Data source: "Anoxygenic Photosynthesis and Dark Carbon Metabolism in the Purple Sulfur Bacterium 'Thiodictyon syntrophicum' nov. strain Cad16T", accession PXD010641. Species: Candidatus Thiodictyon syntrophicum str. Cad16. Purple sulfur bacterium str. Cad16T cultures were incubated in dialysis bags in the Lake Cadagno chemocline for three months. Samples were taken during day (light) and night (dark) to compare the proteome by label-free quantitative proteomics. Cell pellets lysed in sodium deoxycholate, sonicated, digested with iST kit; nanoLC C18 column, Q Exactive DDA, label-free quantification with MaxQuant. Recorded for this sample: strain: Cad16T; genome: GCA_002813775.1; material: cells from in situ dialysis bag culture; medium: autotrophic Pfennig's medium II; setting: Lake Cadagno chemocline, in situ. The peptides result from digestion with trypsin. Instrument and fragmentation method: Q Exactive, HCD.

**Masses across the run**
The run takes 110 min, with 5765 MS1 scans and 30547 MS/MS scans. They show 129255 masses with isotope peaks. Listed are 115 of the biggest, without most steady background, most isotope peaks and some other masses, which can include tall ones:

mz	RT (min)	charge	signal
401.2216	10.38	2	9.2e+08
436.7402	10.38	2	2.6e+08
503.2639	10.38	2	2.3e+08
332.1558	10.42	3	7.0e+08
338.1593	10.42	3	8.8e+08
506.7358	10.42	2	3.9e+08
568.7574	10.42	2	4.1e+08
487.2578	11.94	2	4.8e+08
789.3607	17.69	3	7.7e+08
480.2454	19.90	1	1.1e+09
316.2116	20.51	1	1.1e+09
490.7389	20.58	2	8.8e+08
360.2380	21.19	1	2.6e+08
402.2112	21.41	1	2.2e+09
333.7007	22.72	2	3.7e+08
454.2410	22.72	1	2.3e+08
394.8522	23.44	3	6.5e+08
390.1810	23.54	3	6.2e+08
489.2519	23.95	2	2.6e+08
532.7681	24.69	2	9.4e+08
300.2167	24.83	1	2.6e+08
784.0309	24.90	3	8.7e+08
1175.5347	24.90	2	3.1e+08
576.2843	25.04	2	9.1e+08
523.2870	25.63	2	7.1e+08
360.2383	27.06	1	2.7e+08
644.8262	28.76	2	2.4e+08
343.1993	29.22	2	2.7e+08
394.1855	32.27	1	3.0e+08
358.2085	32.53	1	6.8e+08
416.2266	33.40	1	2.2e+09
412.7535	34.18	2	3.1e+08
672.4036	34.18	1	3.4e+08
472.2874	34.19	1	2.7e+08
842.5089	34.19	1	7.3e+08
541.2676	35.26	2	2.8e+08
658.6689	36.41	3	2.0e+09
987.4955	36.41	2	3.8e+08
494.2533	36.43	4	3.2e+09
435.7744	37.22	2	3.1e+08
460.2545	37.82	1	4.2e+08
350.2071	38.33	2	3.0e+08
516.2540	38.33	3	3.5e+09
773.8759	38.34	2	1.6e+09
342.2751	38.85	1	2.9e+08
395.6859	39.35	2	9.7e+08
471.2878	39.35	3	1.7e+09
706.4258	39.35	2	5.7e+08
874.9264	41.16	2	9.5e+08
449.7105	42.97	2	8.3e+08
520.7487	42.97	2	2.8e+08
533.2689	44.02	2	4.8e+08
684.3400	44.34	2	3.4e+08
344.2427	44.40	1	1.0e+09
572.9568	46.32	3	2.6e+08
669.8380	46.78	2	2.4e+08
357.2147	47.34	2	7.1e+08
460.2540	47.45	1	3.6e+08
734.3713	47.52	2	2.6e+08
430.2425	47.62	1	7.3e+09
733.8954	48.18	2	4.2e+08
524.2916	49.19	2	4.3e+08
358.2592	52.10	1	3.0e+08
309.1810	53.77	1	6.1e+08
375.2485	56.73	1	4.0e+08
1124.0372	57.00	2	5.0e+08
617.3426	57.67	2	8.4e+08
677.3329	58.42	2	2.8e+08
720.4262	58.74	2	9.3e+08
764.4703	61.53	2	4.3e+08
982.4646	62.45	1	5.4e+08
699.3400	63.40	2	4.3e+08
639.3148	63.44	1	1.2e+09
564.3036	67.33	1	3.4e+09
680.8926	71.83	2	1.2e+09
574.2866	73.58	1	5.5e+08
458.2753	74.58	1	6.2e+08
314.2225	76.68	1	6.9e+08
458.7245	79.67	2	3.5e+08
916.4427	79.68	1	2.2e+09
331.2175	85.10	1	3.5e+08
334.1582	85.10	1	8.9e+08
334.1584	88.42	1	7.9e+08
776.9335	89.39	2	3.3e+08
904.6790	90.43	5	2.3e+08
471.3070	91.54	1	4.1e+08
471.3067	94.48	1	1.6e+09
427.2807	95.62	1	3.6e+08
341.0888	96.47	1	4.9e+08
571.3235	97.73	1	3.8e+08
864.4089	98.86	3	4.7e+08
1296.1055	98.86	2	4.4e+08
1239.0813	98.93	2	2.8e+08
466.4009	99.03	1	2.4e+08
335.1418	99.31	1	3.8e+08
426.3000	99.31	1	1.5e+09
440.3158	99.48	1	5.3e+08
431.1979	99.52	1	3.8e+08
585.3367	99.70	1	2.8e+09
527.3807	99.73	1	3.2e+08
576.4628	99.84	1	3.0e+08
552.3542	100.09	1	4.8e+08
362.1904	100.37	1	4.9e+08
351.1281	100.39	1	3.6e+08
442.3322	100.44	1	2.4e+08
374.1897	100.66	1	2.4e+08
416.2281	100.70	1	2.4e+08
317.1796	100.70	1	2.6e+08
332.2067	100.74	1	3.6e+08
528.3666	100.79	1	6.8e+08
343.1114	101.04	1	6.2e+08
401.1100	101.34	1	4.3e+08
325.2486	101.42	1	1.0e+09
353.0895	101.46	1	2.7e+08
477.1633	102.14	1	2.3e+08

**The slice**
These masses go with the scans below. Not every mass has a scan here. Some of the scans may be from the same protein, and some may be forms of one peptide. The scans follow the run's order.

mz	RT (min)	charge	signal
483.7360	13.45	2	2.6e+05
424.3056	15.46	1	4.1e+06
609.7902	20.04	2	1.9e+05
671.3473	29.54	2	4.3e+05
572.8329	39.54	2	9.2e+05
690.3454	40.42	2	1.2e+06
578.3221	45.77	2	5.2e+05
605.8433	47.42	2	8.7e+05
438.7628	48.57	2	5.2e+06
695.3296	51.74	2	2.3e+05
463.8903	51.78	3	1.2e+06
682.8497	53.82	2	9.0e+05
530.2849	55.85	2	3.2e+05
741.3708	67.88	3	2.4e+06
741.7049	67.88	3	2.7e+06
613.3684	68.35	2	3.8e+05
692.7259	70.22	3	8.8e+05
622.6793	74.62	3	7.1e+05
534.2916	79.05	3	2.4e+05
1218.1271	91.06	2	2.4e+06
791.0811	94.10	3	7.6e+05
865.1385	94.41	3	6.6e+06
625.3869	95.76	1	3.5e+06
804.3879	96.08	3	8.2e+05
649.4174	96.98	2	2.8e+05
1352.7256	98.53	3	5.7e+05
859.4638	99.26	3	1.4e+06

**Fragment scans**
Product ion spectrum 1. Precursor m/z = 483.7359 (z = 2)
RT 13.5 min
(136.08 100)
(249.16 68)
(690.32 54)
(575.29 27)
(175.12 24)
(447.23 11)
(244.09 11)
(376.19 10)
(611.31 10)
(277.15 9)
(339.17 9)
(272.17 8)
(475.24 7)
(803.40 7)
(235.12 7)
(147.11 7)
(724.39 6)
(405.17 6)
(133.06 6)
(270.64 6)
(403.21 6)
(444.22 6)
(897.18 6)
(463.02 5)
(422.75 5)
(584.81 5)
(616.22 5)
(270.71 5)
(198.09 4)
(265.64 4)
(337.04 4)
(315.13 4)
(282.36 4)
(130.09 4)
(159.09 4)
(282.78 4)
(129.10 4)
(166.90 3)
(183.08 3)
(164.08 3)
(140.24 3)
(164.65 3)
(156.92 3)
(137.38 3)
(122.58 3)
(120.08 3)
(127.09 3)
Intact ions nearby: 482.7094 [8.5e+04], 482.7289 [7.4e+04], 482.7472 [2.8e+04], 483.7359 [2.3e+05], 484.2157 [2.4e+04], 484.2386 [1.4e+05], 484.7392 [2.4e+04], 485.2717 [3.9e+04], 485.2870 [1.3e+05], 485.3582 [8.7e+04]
Best hit: YLDQASNR
Assignment confidence: confident, 99%
Source protein: High frequency lysogenization protein HflD homolog (hflD, A0A2K8U5Y3, Candidatus Thiodictyon)
Peak assignments:
ion	m/z
imm Y	136.08
y1	175.12
int DQ	244.09
a2	249.16
b2	277.15
int DQA	315.13
y3	376.19
y4	447.23
y5	575.29
y6	690.32
y7	803.40

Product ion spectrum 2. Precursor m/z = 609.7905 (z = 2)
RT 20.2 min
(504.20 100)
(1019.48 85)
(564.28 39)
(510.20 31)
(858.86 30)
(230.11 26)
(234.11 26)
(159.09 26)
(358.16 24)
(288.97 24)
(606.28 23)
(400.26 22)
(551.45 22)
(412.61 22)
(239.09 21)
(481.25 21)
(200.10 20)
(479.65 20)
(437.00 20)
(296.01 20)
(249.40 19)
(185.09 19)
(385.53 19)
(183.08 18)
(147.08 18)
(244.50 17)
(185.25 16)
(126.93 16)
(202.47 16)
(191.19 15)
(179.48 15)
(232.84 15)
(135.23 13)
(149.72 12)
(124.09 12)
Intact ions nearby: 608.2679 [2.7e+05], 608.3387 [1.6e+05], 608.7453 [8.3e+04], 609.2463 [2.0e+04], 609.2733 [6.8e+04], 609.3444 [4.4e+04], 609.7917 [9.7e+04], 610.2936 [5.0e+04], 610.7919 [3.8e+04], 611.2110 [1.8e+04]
Best hit: AQPSAAEPEYR
Assignment confidence: possible, 50%
Source protein: AMP nucleosidase (THSYN_12230, A0A2K8U7U1, Candidatus Thiodictyon), if the peptide is right
Peak assignments:
ion	m/z
b2-NH3	183.08
b2	200.10
y4	564.28
y9	1019.48

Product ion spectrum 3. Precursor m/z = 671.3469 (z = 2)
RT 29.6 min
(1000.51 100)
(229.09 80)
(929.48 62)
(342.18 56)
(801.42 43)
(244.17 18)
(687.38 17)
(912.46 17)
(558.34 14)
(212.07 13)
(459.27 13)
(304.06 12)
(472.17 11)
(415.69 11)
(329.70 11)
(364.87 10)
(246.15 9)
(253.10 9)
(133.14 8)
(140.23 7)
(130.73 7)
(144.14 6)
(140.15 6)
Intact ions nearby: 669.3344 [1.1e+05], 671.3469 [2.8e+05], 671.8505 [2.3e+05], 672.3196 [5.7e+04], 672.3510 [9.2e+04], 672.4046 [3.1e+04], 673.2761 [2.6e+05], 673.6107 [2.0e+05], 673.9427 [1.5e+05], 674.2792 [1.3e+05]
Best hit: NNLAQNEVNVAR
Assignment confidence: confident, 99%
Source protein: Outer membrane protein assembly factor BamD (bamD, A0A2K8UDB3, Candidatus Thiodictyon)
Peak assignments:
ion	m/z
b2-NH3	212.07
b2	229.09
y2	246.15
b3	342.18
y4	459.27
y5	558.34
y6	687.38
y7	801.42
y8-NH3	912.46
y8	929.48
y9	1000.51

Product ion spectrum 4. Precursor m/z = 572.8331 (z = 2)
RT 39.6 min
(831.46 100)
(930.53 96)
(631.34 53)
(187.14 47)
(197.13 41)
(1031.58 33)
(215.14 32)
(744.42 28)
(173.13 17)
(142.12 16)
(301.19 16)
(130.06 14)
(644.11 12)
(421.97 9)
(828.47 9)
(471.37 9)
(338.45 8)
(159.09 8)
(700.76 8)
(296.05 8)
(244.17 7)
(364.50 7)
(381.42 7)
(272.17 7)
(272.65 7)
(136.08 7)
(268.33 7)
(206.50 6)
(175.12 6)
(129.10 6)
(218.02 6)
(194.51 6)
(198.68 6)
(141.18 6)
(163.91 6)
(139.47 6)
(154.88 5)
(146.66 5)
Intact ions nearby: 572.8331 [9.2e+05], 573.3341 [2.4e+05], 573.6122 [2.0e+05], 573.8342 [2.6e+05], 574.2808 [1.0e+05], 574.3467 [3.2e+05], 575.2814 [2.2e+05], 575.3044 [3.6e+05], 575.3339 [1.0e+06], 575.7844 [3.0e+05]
Best hit: ITVSITQTGPK
Assignment confidence: confident, 99%
Source protein: pyruvate kinase (THSYN_30740, A0A2K8UI82, Candidatus Thiodictyon)
Peak assignments:
ion	m/z
y1-H2O	129.10
a2	187.14
b2-H2O	197.13
b2	215.14
y2	244.17
y3	301.19
y6	631.34
y7	744.42
y8	831.46
y9	930.53
y10	1031.58

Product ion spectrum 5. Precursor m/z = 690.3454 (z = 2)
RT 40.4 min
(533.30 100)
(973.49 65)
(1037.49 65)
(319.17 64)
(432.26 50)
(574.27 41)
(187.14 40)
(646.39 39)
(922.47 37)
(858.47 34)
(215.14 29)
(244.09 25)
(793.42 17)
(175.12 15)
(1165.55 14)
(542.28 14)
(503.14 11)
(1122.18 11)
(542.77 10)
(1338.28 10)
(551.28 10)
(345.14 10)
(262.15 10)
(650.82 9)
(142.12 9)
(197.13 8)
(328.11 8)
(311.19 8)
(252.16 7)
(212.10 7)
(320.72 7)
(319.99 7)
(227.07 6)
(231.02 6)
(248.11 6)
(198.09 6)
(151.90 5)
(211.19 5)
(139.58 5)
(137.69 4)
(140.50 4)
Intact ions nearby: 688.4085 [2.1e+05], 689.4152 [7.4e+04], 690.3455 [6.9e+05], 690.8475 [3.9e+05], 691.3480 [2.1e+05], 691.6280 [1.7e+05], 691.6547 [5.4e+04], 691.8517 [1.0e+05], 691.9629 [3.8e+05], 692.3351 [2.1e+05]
Best hit: LTQDEM[Oxidation]ITLGSR
Assignment confidence: confident, 99%
Source protein: Gas vesicle protein GvpFL (THSYN_18685, A0A2K8UB29, Candidatus Thiodictyon)
Peak assignments:
ion	m/z
y1	175.12
a2	187.14
b2-H2O	197.13
b2	215.14
int QD	244.09
y2	262.15
y3	319.17
int TQD	345.14
y4	432.26
y5	533.30
y10-H2O 2+	574.27
y6	646.39
y7	793.42
y8-CH4SO	858.47
y8	922.47
y9-CH4SO	973.49
y9	1037.49
y10	1165.55

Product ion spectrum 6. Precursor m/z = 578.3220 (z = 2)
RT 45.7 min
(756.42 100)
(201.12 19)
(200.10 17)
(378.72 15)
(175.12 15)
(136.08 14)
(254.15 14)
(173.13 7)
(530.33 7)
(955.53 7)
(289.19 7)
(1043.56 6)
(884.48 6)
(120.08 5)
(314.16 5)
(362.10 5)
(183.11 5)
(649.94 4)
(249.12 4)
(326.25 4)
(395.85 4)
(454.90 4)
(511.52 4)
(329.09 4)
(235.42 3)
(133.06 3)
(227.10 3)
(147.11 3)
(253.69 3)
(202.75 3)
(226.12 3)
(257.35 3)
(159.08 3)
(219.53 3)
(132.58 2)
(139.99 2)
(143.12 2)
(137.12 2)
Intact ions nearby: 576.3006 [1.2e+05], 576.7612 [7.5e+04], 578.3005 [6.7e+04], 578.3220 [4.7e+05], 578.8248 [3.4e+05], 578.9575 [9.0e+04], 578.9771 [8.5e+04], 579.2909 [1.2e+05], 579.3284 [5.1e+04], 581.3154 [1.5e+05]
Best hit: LSAQPELLER
Assignment confidence: confident, 99%
Source protein: High frequency lysogenization protein HflD homolog (hflD, A0A2K8U5Y3, Candidatus Thiodictyon)
Peak assignments:
ion	m/z
int SA	159.08
a2	173.13
y1	175.12
b2-H2O	183.11
int AQ	200.10
b2	201.12
int QP	226.12
int PE	227.10
b3-H2O	254.15
y6 2+	378.72
y4	530.33
y6	756.42
y7	884.48
y8	955.53

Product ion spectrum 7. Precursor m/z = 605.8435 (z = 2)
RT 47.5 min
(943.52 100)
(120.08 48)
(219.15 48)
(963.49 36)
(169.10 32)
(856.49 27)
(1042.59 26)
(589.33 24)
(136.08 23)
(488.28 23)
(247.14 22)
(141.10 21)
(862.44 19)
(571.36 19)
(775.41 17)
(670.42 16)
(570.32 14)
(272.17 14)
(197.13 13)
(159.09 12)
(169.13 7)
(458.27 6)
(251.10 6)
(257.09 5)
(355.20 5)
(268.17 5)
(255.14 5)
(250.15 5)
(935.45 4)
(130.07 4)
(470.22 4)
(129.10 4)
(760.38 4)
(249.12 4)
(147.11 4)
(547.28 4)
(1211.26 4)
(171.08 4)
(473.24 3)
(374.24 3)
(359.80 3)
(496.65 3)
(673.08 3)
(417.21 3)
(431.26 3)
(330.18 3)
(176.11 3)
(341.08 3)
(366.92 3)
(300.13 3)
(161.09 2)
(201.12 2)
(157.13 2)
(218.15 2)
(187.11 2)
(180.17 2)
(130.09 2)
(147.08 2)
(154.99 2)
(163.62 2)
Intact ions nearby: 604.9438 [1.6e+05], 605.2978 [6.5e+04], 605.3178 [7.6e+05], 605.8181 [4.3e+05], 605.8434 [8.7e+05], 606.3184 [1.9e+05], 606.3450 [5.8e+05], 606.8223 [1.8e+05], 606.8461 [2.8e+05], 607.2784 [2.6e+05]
Best hit: APVSGEVLSVPR
Assignment confidence: confident, 99%
Source protein: Outer membrane protein assembly factor BamB (bamB, A0A2K8U5F9, Candidatus Thiodictyon)
Peak assignments:
ion	m/z
a2	141.10
b2	169.10
int PV-CO	169.13
int VS	187.11
int PV	197.13
int LS	201.12
b3-H2O	250.15
y2-NH3	255.14
b3	268.17
y2	272.17
b4	355.20
y4	458.27
int PVSGE	470.22
y11 2+	570.32
y5	571.36
y6	670.42
y8	856.49
y9	943.52
y10	1042.59

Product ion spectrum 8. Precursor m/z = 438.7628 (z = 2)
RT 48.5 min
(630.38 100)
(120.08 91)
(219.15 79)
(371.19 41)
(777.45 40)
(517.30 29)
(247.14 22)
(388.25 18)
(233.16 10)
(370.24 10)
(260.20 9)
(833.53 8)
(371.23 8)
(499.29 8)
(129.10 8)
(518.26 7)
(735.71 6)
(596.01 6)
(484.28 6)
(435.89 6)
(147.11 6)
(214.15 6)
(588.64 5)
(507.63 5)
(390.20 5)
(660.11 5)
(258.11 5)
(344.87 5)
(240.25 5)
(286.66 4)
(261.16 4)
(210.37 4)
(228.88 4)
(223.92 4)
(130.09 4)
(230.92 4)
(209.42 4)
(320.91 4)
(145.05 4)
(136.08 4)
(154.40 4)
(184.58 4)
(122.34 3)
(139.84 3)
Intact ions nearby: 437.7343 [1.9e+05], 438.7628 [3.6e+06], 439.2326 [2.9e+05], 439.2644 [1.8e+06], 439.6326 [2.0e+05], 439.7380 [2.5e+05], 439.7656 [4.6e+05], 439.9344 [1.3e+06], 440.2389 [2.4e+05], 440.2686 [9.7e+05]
Best hit: VFLEQLK
Assignment confidence: confident, 99%
Source protein: Gas vesicle protein GvpFL (THSYN_18685, A0A2K8UB29, Candidatus Thiodictyon)
Peak assignments:
ion	m/z
imm F	120.08
y1-H2O	129.10
y1-NH3	130.09
y1	147.11
a2	219.15
int FL-CO	233.16
b2	247.14
int EQ	258.11
y2	260.20
int FL	261.16
y3-H2O	370.24
int LEQ	371.19
y3-NH3	371.23
y3	388.25
int FLE	390.20
int LEQL	484.28
y4-H2O	499.29
y4	517.30
int FLEQ	518.26
y5	630.38
y6	777.45

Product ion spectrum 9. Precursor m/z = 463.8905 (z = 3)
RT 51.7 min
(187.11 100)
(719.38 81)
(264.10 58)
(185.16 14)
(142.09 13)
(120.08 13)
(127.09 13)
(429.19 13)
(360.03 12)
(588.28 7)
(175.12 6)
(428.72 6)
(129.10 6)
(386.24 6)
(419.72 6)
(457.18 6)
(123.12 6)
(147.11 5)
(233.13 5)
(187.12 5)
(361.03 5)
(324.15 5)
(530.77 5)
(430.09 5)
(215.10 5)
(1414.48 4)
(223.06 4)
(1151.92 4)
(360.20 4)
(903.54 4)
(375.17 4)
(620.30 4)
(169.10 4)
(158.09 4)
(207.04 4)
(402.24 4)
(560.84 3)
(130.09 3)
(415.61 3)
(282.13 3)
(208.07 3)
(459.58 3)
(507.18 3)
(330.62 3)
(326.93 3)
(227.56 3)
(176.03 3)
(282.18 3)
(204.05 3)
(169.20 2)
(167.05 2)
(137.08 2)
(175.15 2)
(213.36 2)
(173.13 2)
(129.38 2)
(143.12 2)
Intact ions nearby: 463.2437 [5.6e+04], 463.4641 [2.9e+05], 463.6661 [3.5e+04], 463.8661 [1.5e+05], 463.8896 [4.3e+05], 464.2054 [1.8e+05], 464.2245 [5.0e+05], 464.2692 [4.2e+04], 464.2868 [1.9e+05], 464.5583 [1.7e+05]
Best hit: DVDGFHPYNLGR
Assignment confidence: probable, 90%
Source protein: Bifunctional protein FolD (folD, A0A2K8UF90, Candidatus Thiodictyon)
Peak assignments:
ion	m/z
imm F	120.08
y1-NH3	158.09
y1	175.12
a2	187.11
b2	215.10
y6 2+	360.20
int PYN	375.17
y7 2+	428.72
int DGFH	457.18
y9 2+	530.77
y10 2+	588.28
y6	719.38

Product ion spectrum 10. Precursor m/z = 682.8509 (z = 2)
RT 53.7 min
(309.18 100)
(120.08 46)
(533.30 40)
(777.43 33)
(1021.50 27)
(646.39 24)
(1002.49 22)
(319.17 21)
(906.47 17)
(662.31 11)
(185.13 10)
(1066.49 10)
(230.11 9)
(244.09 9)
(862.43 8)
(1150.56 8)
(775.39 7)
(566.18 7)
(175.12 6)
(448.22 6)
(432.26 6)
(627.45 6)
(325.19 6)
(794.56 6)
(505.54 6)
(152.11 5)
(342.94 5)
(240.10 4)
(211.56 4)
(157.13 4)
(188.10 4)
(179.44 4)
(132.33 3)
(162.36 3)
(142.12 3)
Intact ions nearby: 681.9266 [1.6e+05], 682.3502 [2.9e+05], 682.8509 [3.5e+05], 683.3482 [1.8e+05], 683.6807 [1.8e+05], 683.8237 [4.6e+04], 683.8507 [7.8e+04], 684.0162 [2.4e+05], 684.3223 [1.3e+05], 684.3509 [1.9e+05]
Best hit: LTQDEMITLGSR as its M+1 isotope
Assignment confidence: confident, 99%
Source protein: Gas vesicle protein GvpFL (THSYN_18685, A0A2K8UB29, Candidatus Thiodictyon)
Peak assignments:
ion	m/z
y1	175.12
y3	319.17
b3-H2O	325.19
y4	432.26
y5	533.30
y6	646.39
y7	777.43
y8	906.47
y9	1021.50

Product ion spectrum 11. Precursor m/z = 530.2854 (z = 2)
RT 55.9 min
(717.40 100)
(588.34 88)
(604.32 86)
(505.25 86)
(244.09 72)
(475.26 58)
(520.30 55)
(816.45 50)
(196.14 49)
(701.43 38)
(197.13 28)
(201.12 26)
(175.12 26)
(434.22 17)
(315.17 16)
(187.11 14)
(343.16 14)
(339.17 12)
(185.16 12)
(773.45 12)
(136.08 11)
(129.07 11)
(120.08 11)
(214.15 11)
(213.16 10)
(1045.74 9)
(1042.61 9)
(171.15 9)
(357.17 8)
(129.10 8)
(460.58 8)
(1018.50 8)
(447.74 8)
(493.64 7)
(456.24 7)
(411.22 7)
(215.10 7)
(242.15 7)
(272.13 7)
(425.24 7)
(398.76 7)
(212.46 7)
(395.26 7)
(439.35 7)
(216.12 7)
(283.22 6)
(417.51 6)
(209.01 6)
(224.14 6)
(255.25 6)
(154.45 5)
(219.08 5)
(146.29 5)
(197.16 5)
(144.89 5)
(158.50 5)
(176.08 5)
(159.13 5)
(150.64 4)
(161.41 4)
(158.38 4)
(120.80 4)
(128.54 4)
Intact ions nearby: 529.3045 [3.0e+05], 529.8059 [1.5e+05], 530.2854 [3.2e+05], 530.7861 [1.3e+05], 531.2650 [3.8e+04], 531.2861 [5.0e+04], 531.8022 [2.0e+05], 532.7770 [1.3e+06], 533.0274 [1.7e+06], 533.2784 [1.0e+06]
Best hit: GADVLVAAMGR
Assignment confidence: confident, 99%
Source protein: Bifunctional protein FolD (folD, A0A2K8UF90, Candidatus Thiodictyon)
Peak assignments:
ion	m/z
b2	129.07
y1	175.12
b3	244.09
a4	315.17
b4	343.16
y4	434.22
b5	456.24
y5	505.25
y6	604.32
y7	717.40
Looks chimeric with: QLDILSVNR/2 at m/z 529.30, with b2 242.15, b3 357.17, y4 475.26, y5 588.34, y6 701.43, y7 816.45

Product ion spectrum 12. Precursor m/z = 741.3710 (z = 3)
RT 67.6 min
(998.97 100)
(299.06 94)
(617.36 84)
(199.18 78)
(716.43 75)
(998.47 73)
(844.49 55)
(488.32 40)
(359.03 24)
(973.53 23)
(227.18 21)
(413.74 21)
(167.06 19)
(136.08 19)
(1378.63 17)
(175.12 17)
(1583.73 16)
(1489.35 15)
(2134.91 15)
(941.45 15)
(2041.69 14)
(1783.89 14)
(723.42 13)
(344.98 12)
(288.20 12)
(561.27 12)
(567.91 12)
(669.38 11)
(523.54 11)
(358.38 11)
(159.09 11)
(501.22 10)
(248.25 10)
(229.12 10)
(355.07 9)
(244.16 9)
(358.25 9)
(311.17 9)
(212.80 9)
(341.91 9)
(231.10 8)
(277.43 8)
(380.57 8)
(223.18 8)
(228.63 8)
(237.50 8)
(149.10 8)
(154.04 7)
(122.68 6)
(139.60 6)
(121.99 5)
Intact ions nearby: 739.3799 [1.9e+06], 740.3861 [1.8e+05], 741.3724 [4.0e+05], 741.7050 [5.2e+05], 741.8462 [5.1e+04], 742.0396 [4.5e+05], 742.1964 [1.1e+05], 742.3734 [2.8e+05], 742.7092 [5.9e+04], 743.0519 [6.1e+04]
Best hit: LLDEDRENYTEQVETVLR
Assignment confidence: probable, 90%
Source protein: Gas vesicle protein GvpFL (THSYN_18685, A0A2K8UB29, Candidatus Thiodictyon)
Peak assignments:
ion	m/z
imm Y	136.08
y1	175.12
a2	199.18
b2	227.18
int LD	229.12
int TE	231.10
y2	288.20
y7-H2O 2+	413.74
y4	488.32
y5	617.36
y6	716.43
y7	844.49
y8	973.53
y16 2+	998.47
y16 2+ isotope	998.97
b11	1378.63

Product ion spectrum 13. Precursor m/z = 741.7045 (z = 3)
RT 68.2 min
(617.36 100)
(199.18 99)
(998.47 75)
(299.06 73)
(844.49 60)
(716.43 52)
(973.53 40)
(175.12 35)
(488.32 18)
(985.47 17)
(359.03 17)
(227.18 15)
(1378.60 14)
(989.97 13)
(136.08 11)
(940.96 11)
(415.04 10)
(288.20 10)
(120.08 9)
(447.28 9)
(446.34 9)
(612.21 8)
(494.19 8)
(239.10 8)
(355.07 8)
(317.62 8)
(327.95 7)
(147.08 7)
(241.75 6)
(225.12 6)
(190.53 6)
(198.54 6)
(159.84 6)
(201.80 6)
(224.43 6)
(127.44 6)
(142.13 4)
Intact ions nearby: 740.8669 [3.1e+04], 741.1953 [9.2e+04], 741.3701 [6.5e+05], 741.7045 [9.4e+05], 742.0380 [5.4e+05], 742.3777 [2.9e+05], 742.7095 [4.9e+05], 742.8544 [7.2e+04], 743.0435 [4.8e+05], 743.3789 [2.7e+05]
Best hit: LLDEDRENYTEQVETVLR as its M+1 isotope
Assignment confidence: confident, 99%
Source protein: Gas vesicle protein GvpFL (THSYN_18685, A0A2K8UB29, Candidatus Thiodictyon)
Peak assignments:
ion	m/z
imm Y	136.08
y1	175.12
a2	199.18
b2	227.18
y2	288.20
y4	488.32
y5	617.36
y6	716.43
y7	844.49
y8	973.53
b8	985.47
y16 2+	998.47
b11	1378.60

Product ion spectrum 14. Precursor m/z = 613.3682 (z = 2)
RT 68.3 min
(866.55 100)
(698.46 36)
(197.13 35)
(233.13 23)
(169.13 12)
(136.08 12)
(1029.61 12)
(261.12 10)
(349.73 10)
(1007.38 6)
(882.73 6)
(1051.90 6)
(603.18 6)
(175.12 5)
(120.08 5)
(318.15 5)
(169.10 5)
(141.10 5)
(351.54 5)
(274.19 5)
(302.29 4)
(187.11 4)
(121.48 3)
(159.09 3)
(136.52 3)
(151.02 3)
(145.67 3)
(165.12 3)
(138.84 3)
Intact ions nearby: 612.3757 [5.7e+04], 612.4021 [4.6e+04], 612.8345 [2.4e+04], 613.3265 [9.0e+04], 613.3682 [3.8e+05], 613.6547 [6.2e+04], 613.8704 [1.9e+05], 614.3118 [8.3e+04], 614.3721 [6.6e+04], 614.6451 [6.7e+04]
Best hit: VPYPAPVLTLR
Assignment confidence: probable, 90%
Source protein: Outer membrane protein assembly factor BamB (bamB, A0A2K8U5F9, Candidatus Thiodictyon)
Peak assignments:
ion	m/z
imm Y	136.08
int PA-CO	141.10
int PA	169.10
a2	169.13
y1	175.12
b2	197.13
int PY-CO	233.13
int PY	261.12
y6 2+	349.73
y6	698.46
y8	866.55
y9	1029.61

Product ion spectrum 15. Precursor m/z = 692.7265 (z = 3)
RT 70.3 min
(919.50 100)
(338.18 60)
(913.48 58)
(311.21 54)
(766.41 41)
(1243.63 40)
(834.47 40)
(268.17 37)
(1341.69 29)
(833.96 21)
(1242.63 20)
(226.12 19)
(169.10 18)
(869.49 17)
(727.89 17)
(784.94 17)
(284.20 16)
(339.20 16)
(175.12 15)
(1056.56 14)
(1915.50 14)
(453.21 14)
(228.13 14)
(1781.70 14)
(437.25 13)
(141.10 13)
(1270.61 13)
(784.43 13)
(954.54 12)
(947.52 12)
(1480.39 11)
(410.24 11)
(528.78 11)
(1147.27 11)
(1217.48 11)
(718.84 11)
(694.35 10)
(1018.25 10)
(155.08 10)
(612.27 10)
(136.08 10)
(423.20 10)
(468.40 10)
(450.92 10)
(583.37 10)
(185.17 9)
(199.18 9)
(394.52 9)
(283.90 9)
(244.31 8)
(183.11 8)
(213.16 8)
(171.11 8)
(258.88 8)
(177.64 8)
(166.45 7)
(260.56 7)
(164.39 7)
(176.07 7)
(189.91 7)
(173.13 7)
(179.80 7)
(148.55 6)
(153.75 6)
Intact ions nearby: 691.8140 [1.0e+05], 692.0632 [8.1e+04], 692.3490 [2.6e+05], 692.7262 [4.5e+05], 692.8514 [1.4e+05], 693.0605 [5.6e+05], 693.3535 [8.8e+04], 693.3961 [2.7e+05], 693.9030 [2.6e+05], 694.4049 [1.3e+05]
Best hit: APGLAVILVGEHPASQVYVR
Assignment confidence: confident, 99%
Source protein: Bifunctional protein FolD (folD, A0A2K8UF90, Candidatus Thiodictyon)
Peak assignments:
ion	m/z
imm Y	136.08
a2	141.10
b2	169.10
y1	175.12
b3	226.12
int PGL	268.17
int LAV	284.20
a4	311.21
b4	339.20
b5	410.24
int VGEH	423.20
y3	437.25
y9 2+	528.78
y13 2+	727.89
y14 2+	784.43
y14 2+ isotope	784.94
y15 2+	833.96
y15 2+ isotope	834.47
y16 2+	869.49
y8	919.50
y18 2+	954.54
y9	1056.56
y11	1242.63
y12	1341.69

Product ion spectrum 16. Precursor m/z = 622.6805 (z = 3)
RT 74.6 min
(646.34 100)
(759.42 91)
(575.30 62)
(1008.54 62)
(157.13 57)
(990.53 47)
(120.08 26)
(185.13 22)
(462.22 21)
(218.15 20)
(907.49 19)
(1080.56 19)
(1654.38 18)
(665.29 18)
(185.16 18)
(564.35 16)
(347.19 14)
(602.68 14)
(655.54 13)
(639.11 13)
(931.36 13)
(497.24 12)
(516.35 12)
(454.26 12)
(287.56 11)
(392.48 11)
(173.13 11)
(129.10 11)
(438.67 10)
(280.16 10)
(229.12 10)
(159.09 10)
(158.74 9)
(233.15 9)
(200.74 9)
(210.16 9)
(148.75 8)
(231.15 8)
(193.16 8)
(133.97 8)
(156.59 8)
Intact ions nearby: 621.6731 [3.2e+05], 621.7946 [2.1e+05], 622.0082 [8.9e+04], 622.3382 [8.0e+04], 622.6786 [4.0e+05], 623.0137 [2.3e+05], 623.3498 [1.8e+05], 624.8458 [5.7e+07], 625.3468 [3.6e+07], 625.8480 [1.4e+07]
Best hit: VIIHTLDDTVLALDEAK
Assignment confidence: confident, 99%
Source protein: Outer membrane protein assembly factor BamB (bamB, A0A2K8U5F9, Candidatus Thiodictyon)
Peak assignments:
ion	m/z
y1-H2O	129.10
int LA-CO	157.13
int LA	185.13
a2	185.16
y2	218.15
int LD	229.12
y3	347.19
y4	462.22
b5	564.35
y5	575.30
y6	646.34
y7	759.42
b8	907.49
b9-H2O	990.53
b9	1008.54

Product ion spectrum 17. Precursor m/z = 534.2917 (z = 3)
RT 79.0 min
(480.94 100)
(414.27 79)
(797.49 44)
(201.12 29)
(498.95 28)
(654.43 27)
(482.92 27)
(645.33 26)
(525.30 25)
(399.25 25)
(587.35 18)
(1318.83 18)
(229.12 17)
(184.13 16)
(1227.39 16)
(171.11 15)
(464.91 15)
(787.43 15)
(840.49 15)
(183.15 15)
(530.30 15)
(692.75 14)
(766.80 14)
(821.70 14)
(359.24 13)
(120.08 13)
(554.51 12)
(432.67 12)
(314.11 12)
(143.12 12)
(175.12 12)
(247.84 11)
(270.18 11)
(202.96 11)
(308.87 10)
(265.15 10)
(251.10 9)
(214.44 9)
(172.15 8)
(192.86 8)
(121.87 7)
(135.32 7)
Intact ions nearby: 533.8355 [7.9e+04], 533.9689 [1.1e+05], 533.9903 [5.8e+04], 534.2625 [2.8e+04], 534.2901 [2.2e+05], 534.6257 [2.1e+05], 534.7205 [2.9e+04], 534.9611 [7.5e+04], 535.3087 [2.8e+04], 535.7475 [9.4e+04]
Best hit: unidentified

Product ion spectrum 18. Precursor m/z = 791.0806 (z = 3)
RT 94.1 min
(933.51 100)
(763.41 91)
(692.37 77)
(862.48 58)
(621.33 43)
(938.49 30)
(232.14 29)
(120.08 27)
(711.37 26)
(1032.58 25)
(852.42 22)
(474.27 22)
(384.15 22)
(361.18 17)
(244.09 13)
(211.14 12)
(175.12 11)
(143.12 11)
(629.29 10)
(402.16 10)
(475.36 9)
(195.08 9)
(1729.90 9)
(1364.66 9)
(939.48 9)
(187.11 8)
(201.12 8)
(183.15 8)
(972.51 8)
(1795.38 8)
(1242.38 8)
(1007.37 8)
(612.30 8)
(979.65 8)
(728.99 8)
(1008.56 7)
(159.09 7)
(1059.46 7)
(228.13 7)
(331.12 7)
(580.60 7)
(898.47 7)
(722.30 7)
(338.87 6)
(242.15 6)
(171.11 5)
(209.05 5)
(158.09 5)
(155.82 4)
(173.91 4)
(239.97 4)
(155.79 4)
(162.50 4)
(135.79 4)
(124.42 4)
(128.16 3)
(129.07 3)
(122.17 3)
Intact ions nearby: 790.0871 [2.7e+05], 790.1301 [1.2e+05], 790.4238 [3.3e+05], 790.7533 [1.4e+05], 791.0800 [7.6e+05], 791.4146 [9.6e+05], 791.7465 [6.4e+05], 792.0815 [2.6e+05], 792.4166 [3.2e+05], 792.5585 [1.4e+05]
Best hit: AGDSAPLVLNASNEVAVAAFLEGR
Assignment confidence: confident, 99%
Source protein: 1-deoxy-D-xylulose 5-phosphate reductoisomerase (dxr, A0A2K8UCL0, Candidatus Thiodictyon)
Peak assignments:
ion	m/z
imm F	120.08
b2	129.07
int VA-CO	143.12
y1-NH3	158.09
int VA	171.11
y1	175.12
int PL-CO	183.15
int PL	211.14
int LN	228.13
y2	232.14
int AVA	242.15
b3	244.09
b4	331.12
y3	361.18
b5-H2O	384.15
b5	402.16
y4	474.27
b7	612.30
y5	621.33
y6	692.37
b8	711.37
y7	763.41
y8	862.48
y9	933.51
b10	938.49
y10	1032.58

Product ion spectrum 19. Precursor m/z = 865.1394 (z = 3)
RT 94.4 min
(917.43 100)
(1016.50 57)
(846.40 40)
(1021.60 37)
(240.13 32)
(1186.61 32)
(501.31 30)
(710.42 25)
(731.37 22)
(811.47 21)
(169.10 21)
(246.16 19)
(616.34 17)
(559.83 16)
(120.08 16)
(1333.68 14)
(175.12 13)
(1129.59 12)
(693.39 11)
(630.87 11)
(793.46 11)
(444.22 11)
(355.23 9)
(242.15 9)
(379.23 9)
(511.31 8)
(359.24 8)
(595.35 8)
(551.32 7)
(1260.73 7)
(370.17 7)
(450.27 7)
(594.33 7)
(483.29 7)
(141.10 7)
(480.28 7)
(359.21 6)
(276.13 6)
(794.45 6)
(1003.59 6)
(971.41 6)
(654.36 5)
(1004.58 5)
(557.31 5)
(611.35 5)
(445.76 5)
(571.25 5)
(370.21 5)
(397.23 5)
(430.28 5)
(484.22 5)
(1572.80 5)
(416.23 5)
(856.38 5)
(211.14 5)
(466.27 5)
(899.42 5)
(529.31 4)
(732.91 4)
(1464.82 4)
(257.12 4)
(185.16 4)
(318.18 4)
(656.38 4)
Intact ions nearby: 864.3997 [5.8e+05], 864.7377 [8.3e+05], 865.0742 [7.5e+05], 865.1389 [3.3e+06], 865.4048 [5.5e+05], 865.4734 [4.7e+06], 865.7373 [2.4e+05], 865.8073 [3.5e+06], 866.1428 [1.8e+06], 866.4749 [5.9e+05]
Best hit: QLLQQVTPLPAAFGLVADDDAAIAR
Assignment confidence: confident, 99%
Source protein: Gas vesicle protein GvpFL (THSYN_18685, A0A2K8UB29, Candidatus Thiodictyon)
Peak assignments:
ion	m/z
imm F	120.08
int PA-CO	141.10
int PA	169.10
y1	175.12
int PL	211.14
int PAA	240.13
b2	242.15
y2	246.16
int QQ	257.12
int AFG	276.13
int FGL	318.18
b3	355.23
y3	359.24
int LQQ	370.21
int PLPA	379.23
y4	430.28
int PAAFG	444.22
int PLPAA	450.27
b4-NH3	466.27
b4	483.29
y5	501.31
int PAAFGL	557.31
b5-NH3	594.33
b5	611.35
y6	616.34
b6-NH3	693.39
b6	710.42
y7	731.37
b7-H2O	793.46
b7-NH3	794.45
b7	811.47
y8	846.40
y9-H2O	899.42
y9	917.43
b9-H2O	1003.59
b9-NH3	1004.58
y10	1016.50
b9	1021.60
y11	1129.59
y12	1186.61
b12	1260.73
y13	1333.68
b14	1464.82
y16	1572.80

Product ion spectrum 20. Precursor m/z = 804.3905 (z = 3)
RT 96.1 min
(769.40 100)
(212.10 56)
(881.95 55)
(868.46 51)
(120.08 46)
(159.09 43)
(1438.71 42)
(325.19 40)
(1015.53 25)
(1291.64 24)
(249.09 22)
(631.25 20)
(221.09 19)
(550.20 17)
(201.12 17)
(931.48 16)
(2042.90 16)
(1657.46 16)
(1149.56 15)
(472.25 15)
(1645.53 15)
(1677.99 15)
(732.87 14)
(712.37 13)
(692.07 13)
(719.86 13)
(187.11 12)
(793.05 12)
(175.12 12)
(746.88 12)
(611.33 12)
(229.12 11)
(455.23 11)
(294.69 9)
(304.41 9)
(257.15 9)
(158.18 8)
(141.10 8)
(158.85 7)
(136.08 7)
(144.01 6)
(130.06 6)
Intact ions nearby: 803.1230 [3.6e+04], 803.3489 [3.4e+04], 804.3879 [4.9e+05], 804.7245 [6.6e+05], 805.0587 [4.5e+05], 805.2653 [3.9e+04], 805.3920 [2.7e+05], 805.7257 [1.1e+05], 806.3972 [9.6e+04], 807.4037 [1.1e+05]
Best hit: M[Oxidation]TWDVPNIFEFFVGTHGELR
Assignment confidence: confident, 99%
Source protein: Gas vesicle protein GvpFL (THSYN_18685, A0A2K8UB29, Candidatus Thiodictyon)
Peak assignments:
ion	m/z
imm F	120.08
imm W	159.09
y1	175.12
int PN	212.10
a2	221.09
b2	249.09
int PNI	325.19
int PNIF	472.25
b4	550.20
y5	611.33
b5-H2O	631.25
y6	712.37
y12 2+	719.86
y7	769.40
y8	868.46
y15 2+	881.95
y16 2+	931.48
y9	1015.53
y11	1291.64
y12	1438.71

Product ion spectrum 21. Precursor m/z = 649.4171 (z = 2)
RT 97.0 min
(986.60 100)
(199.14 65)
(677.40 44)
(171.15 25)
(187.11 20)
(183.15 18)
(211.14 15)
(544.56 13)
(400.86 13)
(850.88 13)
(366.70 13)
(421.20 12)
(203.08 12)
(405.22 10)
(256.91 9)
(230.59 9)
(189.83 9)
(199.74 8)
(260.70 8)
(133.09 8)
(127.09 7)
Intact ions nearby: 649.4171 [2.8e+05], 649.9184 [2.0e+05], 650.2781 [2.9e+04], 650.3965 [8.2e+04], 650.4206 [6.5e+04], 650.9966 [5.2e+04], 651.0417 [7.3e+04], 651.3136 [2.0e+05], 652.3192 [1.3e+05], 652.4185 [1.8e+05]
Best hit: VVLPLVFELLR
Assignment confidence: likely, 80%
Source protein: PBS lyase (THSYN_25710, A0A2K8UEN5, Candidatus Thiodictyon), if the peptide is right
Peak assignments:
ion	m/z
a2	171.15
int LP-CO	183.15
b2	199.14
int LP	211.14
y5	677.40
y8	986.60

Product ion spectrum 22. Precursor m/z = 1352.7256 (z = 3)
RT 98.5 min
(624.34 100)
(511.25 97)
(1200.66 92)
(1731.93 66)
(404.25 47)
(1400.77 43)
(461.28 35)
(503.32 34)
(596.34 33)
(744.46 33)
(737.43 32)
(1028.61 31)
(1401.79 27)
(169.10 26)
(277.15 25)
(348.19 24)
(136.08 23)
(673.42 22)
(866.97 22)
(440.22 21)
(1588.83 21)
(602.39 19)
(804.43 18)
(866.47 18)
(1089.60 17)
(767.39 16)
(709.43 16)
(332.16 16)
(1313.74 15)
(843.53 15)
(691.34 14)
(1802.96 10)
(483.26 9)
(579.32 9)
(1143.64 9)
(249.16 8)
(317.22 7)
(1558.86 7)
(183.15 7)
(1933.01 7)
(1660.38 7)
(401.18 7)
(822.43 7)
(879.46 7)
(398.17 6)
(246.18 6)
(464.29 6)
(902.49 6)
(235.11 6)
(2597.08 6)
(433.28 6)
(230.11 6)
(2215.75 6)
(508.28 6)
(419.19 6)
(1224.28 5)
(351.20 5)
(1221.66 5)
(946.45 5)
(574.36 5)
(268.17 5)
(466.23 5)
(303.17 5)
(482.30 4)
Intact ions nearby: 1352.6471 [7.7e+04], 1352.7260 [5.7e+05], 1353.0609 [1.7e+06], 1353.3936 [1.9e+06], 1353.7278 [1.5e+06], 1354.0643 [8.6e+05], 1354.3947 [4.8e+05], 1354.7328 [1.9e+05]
Best hit: YIYAIIPDQGPLTLGPIGLEEAPAYSIGDGQVAAVVSAVK
Assignment confidence: confident, 99%
Source protein: Gas vesicle protein GvpFL (THSYN_18685, A0A2K8UB29, Candidatus Thiodictyon)
Peak assignments:
ion	m/z
imm Y	136.08
int AP	169.10
int YA	235.11
y2	246.18
a2	249.16
int GPL	268.17
b2	277.15
y3	317.22
int PAY	332.16
int IYA	348.19
int PDQG	398.17
y4	404.25
int PAYS	419.19
b3	440.22
int IYAI	461.28
int PLTLG	482.30
a4	483.26
y5	503.32
b4	511.25
a5	596.34
y6	602.39
b5	624.34
y7	673.42
a6	709.43
b6	737.43
y8	744.46
y9	843.53
y18 2+	866.47
y18 2+ isotope	866.97
y11	1028.61
y12	1143.64
y13	1200.66
y14	1313.74
y15	1400.77
b14	1558.86
y34 2+	1660.38
y18	1731.93
y19	1802.96

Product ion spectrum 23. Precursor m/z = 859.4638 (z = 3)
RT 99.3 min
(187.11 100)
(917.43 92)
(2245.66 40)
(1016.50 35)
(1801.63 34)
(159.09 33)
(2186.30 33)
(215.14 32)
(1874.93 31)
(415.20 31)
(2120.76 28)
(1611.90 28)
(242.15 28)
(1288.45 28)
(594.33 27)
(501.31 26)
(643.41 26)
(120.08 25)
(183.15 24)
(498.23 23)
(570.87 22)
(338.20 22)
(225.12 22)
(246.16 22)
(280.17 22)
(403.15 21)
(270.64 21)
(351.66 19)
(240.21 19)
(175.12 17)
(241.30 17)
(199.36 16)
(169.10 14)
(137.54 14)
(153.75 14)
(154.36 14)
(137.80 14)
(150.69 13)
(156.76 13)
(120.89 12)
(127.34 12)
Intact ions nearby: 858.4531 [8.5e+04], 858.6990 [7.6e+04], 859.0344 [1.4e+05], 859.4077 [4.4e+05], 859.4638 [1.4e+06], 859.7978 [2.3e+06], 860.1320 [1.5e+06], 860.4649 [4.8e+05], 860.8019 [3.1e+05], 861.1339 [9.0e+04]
Against scan 19, this peptide measures about 17.03 Da lighter. Shared peaks include that scan's y1, y2, y5, y9 and y10. Moved by the same mass: scan 19's b2 to 225.12, b3 to 338.20, b5 to 594.33.
Best hit: [Gln->pyro-Glu]-QLLQQVTPLPAAFGLVADDDAAIAR
Assignment confidence: probable, 90%
Source protein: Gas vesicle protein GvpFL (THSYN_18685, A0A2K8UB29, Candidatus Thiodictyon)
Peak assignments:
ion	m/z
imm F	120.08
y1	175.12
b2	225.12
y2	246.16
b3	338.20
y5	501.31
b5	594.33
y9	917.43
y10	1016.50

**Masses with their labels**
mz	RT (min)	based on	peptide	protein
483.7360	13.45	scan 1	YLDQASNR	hflD
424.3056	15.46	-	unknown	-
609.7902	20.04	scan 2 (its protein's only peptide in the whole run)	AQPSAAEPEYR (uncertain)	AMP nucleosidase (A0A2K8U7U1), if the peptide is right (rests on one peptide)
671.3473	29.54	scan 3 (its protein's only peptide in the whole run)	NNLAQNEVNVAR	bamD (rests on one peptide)
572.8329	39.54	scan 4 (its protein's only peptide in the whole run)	ITVSITQTGPK	pyruvate kinase (A0A2K8UI82) (rests on one peptide)
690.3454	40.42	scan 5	LTQDEM[Oxidation]ITLGSR	Gas vesicle protein GvpFL (A0A2K8UB29)
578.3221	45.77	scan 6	LSAQPELLER	hflD
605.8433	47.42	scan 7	APVSGEVLSVPR	bamB
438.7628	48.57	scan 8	VFLEQLK	Gas vesicle protein GvpFL (A0A2K8UB29)
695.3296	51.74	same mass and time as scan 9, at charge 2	DVDGFHPYNLGR	folD
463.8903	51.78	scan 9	DVDGFHPYNLGR	folD
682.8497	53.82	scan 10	LTQDEMITLGSR as its M+1 isotope	Gas vesicle protein GvpFL (A0A2K8UB29)
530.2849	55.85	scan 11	GADVLVAAMGR	folD
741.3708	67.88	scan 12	LLDEDRENYTEQVETVLR	Gas vesicle protein GvpFL (A0A2K8UB29)
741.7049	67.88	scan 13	LLDEDRENYTEQVETVLR as its M+1 isotope	Gas vesicle protein GvpFL (A0A2K8UB29)
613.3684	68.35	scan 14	VPYPAPVLTLR	bamB
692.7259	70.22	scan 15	APGLAVILVGEHPASQVYVR	folD
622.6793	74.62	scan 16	VIIHTLDDTVLALDEAK	bamB
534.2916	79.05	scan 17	unknown	-
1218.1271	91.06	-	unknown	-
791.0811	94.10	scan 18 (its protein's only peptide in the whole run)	AGDSAPLVLNASNEVAVAAFLEGR	dxr (rests on one peptide)
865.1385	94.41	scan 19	QLLQQVTPLPAAFGLVADDDAAIAR	Gas vesicle protein GvpFL (A0A2K8UB29)
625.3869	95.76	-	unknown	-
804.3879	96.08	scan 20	M[Oxidation]TWDVPNIFEFFVGTHGELR	Gas vesicle protein GvpFL (A0A2K8UB29)
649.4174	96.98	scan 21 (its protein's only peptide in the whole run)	VVLPLVFELLR (uncertain)	PBS lyase (A0A2K8UEN5), if the peptide is right (rests on one peptide)
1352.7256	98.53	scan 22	YIYAIIPDQGPLTLGPIGLEEAPAYSIGDGQVAAVVSAVK	Gas vesicle protein GvpFL (A0A2K8UB29)
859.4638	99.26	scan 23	[Gln->pyro-Glu]-QLLQQVTPLPAAFGLVADDDAAIAR	Gas vesicle protein GvpFL (A0A2K8UB29)

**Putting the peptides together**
- Scans 1 and 6: 2 peptides of High frequency lysogenization protein HflD homolog (hflD, A0A2K8U5Y3, Candidatus Thiodictyon). These scans cover residues 96-105 and 202-209 of its 221 residues.
- Scans 5, 8, 10, 12, 13, 19, 20, 22 and 23: 6 peptides of Gas vesicle protein GvpFL (THSYN_18685, A0A2K8UB29, Candidatus Thiodictyon). These scans cover residues 14-53, 73-97, 105-111, 123-142, 155-166 and 170-187 of its 254 residues.
- Scans 7, 14 and 16: 3 peptides of Outer membrane protein assembly factor BamB (bamB, A0A2K8U5F9, Candidatus Thiodictyon). These scans cover residues 145-156, 163-179 and 186-196 of its 460 residues.
- Scans 9, 11 and 15: 3 peptides of Bifunctional protein FolD (folD, A0A2K8UF90, Candidatus Thiodictyon). These scans cover residues 35-54, 121-132 and 204-214 of its 291 residues.